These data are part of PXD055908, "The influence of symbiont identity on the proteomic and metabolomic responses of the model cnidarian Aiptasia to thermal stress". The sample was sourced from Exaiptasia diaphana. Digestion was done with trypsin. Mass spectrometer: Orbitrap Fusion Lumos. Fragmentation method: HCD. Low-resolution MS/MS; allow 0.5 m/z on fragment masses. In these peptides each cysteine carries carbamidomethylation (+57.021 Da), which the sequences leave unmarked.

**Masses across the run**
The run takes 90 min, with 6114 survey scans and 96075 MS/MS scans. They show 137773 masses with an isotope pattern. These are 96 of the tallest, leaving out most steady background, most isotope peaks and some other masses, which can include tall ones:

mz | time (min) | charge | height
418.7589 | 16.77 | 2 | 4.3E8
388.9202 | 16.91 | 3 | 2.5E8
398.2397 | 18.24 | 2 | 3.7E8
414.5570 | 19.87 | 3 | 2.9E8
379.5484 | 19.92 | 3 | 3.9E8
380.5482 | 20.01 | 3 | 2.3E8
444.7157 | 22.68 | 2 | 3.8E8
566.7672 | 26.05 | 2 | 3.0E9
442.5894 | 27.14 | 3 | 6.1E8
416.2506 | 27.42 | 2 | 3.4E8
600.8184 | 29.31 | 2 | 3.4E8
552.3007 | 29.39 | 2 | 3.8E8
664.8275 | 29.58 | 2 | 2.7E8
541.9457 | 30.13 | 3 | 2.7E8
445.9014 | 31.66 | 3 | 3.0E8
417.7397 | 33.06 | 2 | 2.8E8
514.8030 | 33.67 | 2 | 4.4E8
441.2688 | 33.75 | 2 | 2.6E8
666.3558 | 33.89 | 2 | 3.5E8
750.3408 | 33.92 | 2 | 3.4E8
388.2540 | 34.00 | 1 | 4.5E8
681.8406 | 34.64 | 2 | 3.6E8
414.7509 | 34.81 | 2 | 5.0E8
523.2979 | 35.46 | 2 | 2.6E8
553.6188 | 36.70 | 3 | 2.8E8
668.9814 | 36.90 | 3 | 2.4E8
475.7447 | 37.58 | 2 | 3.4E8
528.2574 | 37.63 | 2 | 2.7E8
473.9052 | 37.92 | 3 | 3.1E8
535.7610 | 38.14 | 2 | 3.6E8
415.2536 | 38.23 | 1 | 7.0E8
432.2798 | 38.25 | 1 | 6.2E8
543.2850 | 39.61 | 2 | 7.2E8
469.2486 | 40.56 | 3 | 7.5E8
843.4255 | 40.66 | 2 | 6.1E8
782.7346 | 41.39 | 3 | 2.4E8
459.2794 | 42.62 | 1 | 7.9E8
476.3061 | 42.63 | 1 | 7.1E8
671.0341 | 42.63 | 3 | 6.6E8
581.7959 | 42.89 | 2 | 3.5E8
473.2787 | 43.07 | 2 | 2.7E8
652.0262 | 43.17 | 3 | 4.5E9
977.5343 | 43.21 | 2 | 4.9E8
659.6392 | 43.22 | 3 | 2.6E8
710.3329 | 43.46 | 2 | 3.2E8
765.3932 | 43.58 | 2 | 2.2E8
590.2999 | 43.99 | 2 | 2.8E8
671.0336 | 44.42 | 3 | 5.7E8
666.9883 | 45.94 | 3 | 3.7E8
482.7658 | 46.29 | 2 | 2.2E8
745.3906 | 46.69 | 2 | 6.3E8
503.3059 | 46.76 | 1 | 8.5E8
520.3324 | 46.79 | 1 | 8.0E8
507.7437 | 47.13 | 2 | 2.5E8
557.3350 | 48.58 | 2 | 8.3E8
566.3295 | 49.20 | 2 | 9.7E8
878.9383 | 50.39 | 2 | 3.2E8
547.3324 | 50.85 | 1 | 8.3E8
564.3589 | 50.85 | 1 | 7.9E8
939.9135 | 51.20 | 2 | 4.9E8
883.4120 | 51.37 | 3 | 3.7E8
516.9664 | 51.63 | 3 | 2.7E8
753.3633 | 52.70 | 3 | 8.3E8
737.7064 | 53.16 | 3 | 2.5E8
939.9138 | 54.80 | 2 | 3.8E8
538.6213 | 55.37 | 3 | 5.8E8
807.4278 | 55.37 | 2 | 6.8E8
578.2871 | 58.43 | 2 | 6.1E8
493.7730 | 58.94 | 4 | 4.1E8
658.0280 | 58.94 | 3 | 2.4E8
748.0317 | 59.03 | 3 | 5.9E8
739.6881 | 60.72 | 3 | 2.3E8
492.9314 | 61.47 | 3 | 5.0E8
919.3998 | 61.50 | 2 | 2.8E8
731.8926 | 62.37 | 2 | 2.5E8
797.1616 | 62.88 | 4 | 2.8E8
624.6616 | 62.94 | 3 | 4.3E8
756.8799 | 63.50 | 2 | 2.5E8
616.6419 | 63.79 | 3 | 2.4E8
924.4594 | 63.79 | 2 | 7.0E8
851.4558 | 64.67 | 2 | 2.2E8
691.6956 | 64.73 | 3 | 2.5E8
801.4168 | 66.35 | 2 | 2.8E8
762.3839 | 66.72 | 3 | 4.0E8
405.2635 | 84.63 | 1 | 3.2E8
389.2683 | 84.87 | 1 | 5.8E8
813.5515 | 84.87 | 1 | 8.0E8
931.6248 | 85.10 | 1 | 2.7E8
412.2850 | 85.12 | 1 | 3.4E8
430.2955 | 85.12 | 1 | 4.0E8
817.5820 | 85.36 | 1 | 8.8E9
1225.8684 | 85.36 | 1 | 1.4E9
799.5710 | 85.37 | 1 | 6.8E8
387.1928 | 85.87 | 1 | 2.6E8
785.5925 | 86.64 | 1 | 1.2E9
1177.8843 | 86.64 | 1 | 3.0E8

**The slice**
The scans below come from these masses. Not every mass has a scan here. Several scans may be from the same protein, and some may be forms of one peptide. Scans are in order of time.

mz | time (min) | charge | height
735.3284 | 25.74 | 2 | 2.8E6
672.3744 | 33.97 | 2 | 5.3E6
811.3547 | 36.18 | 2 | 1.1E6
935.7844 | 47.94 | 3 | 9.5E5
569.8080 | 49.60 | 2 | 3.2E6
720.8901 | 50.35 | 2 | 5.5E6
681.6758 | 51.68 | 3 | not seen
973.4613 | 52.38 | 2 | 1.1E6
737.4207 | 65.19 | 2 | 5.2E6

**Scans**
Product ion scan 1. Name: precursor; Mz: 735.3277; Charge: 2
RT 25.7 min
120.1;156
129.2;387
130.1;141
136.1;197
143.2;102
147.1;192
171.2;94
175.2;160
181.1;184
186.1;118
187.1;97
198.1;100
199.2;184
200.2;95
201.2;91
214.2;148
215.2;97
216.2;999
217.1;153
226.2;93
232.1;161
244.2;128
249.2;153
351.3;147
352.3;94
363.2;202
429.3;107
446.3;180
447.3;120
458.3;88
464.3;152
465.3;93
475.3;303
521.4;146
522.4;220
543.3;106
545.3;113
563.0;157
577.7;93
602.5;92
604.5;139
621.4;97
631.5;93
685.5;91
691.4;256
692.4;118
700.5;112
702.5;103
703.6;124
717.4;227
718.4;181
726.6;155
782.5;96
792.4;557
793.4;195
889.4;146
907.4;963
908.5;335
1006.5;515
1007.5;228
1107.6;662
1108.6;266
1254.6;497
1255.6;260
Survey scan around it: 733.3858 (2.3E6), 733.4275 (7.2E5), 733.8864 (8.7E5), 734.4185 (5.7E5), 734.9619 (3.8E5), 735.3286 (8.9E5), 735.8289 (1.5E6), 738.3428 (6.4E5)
Ions assigned:
- immonium F, 120.1
- y(1), 175.2
- b(2)-18, 198.1
- b(2)-17, 199.2
- y(2)-18, 214.2
- b(2), 216.2
- y(2), 232.1
- b(3), 363.2
- b(4)-18, 446.3
- y(5)-17, 458.3
- b(4), 464.3
- y(5), 475.3
- b(5)-18, 545.3
- y(6), 604.5
- y(7), 691.4
- y(7) iso1, 692.4
- precursor-18(2+), 726.6
- y(8), 792.4
- y(8) iso1, 793.4
- y(9)-18, 889.4
- y(9), 907.4
- y(9) iso1, 908.5
- y(10), 1006.5
- y(10) iso1, 1007.5
- y(11), 1107.6
- y(11) iso1, 1108.6
- y(12), 1254.6
- y(12) iso1, 1255.6
Possible identities:
* SQFTVDTSEGGEGR - 99%
Protein: Calponin-homology (CH) domain-containing protein (A0A913XDK4)

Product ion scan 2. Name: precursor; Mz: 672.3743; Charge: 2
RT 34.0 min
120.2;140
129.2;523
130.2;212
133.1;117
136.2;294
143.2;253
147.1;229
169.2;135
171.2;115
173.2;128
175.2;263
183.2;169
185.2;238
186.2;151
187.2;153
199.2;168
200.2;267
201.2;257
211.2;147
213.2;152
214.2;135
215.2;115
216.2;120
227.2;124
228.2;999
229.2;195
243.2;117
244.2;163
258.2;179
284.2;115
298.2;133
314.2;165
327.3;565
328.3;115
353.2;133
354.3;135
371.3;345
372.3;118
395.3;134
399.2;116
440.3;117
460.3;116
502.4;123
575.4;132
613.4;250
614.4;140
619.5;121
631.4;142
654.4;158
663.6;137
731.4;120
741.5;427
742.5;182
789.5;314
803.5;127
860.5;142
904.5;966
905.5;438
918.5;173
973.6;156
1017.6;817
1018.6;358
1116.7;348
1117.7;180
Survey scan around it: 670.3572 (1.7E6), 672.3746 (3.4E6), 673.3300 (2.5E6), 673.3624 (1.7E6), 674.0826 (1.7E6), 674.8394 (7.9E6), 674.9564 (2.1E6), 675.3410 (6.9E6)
Ions assigned:
- immonium Y, 136.2
- y(1), 175.2
- a(2), 200.2
- b(2)-17, 211.2
- b(2), 228.2
- b(3), 327.3
- y(3)-18, 353.2
- y(3)-17, 354.3
- y(3), 371.3
- y(3) iso1, 372.3
- b(4), 440.3
- a(5), 575.4
- y(5), 613.4
- precursor-18(2+), 663.6
- b(6), 731.4
- y(6), 741.5
- y(6) iso1, 742.5
- y(7), 904.5
- y(7) iso1, 905.5
- b(8), 973.6
- y(8), 1017.6
- y(8) iso1, 1018.6
- y(9), 1116.7
- y(9) iso1, 1117.7
Possible identities:
* INVLYQNQPVR - 99%
Protein: Calponin-homology (CH) domain-containing protein (A0A913XDK4)

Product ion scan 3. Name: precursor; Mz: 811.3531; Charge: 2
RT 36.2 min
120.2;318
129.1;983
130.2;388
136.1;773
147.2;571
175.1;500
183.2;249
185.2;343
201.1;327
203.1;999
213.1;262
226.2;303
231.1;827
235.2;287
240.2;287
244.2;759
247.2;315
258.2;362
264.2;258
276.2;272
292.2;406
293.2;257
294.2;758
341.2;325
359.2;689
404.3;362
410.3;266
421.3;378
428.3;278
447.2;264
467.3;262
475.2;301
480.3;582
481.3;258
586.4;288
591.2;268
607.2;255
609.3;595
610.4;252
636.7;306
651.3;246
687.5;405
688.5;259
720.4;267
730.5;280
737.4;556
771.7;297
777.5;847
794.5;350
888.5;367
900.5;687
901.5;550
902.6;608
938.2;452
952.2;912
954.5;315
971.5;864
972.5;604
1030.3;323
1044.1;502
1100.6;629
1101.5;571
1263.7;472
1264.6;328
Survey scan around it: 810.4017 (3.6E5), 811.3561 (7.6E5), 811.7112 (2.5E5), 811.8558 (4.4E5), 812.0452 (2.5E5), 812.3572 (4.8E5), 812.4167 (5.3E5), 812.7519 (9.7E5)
Ions assigned:
- immonium F, 120.2
- y(1)-18, 129.1
- immonium Y, 136.1
- y(1), 147.2
- a(2), 203.1
- b(2)-18, 213.1
- b(2), 231.1
- y(2)-18, 276.2
- y(2), 294.2
- b(3)-18, 341.2
- b(3), 359.2
- y(4), 480.3
- y(4) iso1, 481.3
- y(5), 609.3
- y(5) iso1, 610.4
- b(5), 651.3
- y(6)-17, 720.4
- y(6), 737.4
- y(7), 900.5
- y(8), 971.5
- y(8) iso1, 972.5
- y(9), 1100.6
- y(10), 1263.7
- y(10) iso1, 1264.6
Possible identities:
* TEQYEAYQEADFK - 99%
Protein: Calponin-homology (CH) domain-containing protein (A0A913XDK4)

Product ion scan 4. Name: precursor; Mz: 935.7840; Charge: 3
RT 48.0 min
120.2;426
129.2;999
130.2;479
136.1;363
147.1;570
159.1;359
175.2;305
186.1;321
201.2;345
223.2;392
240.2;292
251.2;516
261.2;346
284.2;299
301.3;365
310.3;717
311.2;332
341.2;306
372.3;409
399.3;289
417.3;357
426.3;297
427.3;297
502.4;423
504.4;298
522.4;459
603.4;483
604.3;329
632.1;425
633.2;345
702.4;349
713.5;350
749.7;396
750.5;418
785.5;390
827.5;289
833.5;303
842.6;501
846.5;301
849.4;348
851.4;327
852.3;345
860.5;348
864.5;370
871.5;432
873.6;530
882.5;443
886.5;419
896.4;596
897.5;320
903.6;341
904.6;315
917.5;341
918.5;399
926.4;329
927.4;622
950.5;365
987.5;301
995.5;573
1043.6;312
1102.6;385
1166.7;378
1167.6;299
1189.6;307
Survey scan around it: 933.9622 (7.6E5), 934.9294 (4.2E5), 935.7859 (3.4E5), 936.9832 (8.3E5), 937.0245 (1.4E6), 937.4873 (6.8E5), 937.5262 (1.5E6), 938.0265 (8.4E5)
Ions assigned:
- y(1)-18, 129.2
- immonium Y, 136.1
- y(1), 147.1
- a(2), 223.2
- b(2), 251.2
- b(6)(2+), 310.3
- y(4)-18, 427.3
- y(5), 502.4
- b(5)-18, 504.4
- b(5), 522.4
- y(6), 603.4
- y(7), 702.4
- y(8), 849.4
- b(8), 896.4
- b(8) iso1, 897.5
- y(9), 950.5
- b(9), 995.5
- y(11), 1166.7
- y(11) iso1, 1167.6
Possible identities:
* HIPSSPYNVQSVDDVSETM[+15.9949]VTGQGLK picked at isotope +1 - 99%
Protein: Calponin-homology (CH) domain-containing protein (A0A913XDK4)

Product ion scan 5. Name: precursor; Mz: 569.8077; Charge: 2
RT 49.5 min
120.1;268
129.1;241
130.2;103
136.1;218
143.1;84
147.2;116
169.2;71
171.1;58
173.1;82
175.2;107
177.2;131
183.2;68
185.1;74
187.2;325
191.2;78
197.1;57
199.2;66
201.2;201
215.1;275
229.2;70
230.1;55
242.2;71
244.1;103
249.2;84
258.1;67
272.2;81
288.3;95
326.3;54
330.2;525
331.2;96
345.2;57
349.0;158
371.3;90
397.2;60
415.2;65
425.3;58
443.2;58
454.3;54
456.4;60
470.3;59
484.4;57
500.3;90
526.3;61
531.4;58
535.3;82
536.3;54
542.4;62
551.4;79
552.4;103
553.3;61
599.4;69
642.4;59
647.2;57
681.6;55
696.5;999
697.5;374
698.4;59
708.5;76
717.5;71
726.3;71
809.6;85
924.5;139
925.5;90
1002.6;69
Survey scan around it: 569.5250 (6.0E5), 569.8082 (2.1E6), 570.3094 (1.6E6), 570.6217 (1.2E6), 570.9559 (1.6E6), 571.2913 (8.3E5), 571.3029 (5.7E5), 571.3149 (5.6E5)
Ions assigned:
- y(1), 175.2
- a(2), 187.2
- b(2)-18, 197.1
- b(2), 215.1
- y(2), 272.2
- b(3), 330.2
- y(6)(2+), 349.0
- y(3), 371.3
- a(4), 415.2
- b(4)-18, 425.3
- b(4), 443.2
- y(4), 500.3
- y(5), 599.4
- y(6), 696.5
- y(6) iso1, 697.5
- y(7), 809.6
- y(8), 924.5
- y(8) iso1, 925.5
Possible identities:
* DVDIPVEVPR - 99%
Protein: Calponin-homology (CH) domain-containing protein (A0A913XDK4)

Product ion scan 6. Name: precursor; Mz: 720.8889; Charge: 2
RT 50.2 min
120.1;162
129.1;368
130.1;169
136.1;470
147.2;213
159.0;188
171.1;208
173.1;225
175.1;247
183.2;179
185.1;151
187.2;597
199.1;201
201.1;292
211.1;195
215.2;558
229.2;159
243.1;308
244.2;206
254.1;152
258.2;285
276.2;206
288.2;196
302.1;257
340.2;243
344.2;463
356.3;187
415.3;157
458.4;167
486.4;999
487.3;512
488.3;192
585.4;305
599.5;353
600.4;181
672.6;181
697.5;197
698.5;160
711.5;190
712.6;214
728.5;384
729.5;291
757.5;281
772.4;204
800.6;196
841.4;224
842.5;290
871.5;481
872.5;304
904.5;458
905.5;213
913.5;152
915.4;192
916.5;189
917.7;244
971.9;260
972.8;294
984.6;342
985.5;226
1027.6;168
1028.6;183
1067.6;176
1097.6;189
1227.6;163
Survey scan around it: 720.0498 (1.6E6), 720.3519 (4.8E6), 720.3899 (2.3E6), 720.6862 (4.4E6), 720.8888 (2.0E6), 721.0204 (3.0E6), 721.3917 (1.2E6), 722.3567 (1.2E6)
Ions assigned:
- y(1), 175.1
- a(2), 187.2
- b(2), 215.2
- y(2), 288.2
- b(3), 344.2
- y(5), 585.4
- y(7), 757.5
- y(8), 871.5
- y(8) iso1, 872.5
- y(9), 984.6
- y(9) iso1, 985.5
- y(10), 1097.6
Possible identities:
* TLEIINGDAPELR - 95%
Protein: Calponin-homology (CH) domain-containing protein (A0A913XDK4)

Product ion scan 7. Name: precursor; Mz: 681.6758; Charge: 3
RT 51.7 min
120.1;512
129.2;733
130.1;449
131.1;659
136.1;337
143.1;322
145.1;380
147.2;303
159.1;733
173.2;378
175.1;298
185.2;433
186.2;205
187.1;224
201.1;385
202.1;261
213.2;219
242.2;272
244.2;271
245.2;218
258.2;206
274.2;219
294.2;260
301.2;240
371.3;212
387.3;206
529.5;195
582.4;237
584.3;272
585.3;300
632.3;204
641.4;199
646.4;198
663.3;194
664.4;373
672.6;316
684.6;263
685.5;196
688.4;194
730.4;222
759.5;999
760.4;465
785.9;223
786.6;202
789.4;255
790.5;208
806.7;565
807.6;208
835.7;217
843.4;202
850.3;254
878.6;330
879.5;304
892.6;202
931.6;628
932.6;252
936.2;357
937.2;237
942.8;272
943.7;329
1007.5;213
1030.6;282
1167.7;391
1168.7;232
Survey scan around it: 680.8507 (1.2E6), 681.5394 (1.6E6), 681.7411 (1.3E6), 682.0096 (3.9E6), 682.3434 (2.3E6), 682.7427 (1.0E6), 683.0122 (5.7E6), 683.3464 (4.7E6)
Ions assigned:
- immonium F, 120.1
- a(2), 131.1
- b(2), 159.1
- y(1), 175.1
- y(2), 274.2
- y(3), 387.3
- y(11)(2+), 584.3
- b(12)(2+), 585.3
- y(13)(2+), 684.6
- y(7), 759.5
- y(7) iso1, 760.4
- y(15)(2+), 806.7
- y(16)(2+), 850.3
- y(17)(2+), 878.6
- y(9), 931.6
- y(9) iso1, 932.6
- y(10), 1030.6
- y(11), 1167.7
- y(11) iso1, 1168.7
Possible identities:
* SAEGSPFSIHVGDPSSTLVR - 99%
Protein: Calponin-homology (CH) domain-containing protein (A0A913XDK4)

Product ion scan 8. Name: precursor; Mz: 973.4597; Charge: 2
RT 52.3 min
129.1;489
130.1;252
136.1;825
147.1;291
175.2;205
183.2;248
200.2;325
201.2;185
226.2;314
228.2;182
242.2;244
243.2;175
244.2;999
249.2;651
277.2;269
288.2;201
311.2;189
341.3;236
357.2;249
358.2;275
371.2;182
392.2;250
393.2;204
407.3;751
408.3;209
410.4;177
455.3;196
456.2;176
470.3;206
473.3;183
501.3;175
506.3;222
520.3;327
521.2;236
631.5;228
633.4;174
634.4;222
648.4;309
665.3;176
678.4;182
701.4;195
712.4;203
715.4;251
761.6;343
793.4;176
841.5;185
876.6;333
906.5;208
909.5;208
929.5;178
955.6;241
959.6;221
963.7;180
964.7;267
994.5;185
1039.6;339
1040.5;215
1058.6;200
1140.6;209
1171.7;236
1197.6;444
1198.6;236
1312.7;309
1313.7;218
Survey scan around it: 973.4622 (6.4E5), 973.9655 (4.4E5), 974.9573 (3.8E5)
Ions assigned:
- y(1)-18, 129.1
- immonium Y, 136.1
- y(1), 147.1
- y(2)-18, 226.2
- y(2), 244.2
- a(2), 249.2
- b(2), 277.2
- b(3), 392.2
- y(3), 407.3
- y(3) iso1, 408.3
- b(4), 506.3
- y(4), 520.3
- y(5)-17, 631.5
- b(5), 634.4
- y(5), 648.4
- y(6), 761.6
- y(7), 876.6
- precursor-18(2+), 964.7
- y(8), 1039.6
- y(8) iso1, 1040.5
- y(9), 1140.6
- y(10), 1197.6
- y(10) iso1, 1198.6
- y(11), 1312.7
- y(11) iso1, 1313.7
Possible identities:
* IYDNQDGTYDIQIYPK - 99%
Protein: Calponin-homology (CH) domain-containing protein (A0A913XDK4)

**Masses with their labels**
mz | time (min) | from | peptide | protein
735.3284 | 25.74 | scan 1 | SQFTVDTSEGGEGR | Calponin-homology (CH) domain-containing protein (A0A913XDK4)
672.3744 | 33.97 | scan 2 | INVLYQNQPVR | Calponin-homology (CH) domain-containing protein (A0A913XDK4)
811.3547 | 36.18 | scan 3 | TEQYEAYQEADFK | Calponin-homology (CH) domain-containing protein (A0A913XDK4)
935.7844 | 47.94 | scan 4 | HIPSSPYNVQSVDDVSETM[+15.9949]VTGQGLK picked at isotope +1 | Calponin-homology (CH) domain-containing protein (A0A913XDK4)
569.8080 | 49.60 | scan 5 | DVDIPVEVPR | Calponin-homology (CH) domain-containing protein (A0A913XDK4)
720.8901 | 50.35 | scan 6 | TLEIINGDAPELR | Calponin-homology (CH) domain-containing protein (A0A913XDK4)
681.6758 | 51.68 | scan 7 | SAEGSPFSIHVGDPSSTLVR | Calponin-homology (CH) domain-containing protein (A0A913XDK4)
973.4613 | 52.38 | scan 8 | IYDNQDGTYDIQIYPK | Calponin-homology (CH) domain-containing protein (A0A913XDK4)
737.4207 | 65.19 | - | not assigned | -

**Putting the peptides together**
- Scans 1, 2, 3, 4, 5, 6, 7 and 8: 8 peptides of Calponin-homology (CH) domain-containing protein (A0A913XDK4). These scans cover residues 276-288, 457-482, 725-735, 767-776, 1017-1036, 1240-1252, 1351-1364 and 1478-1493 of its 1644 residues.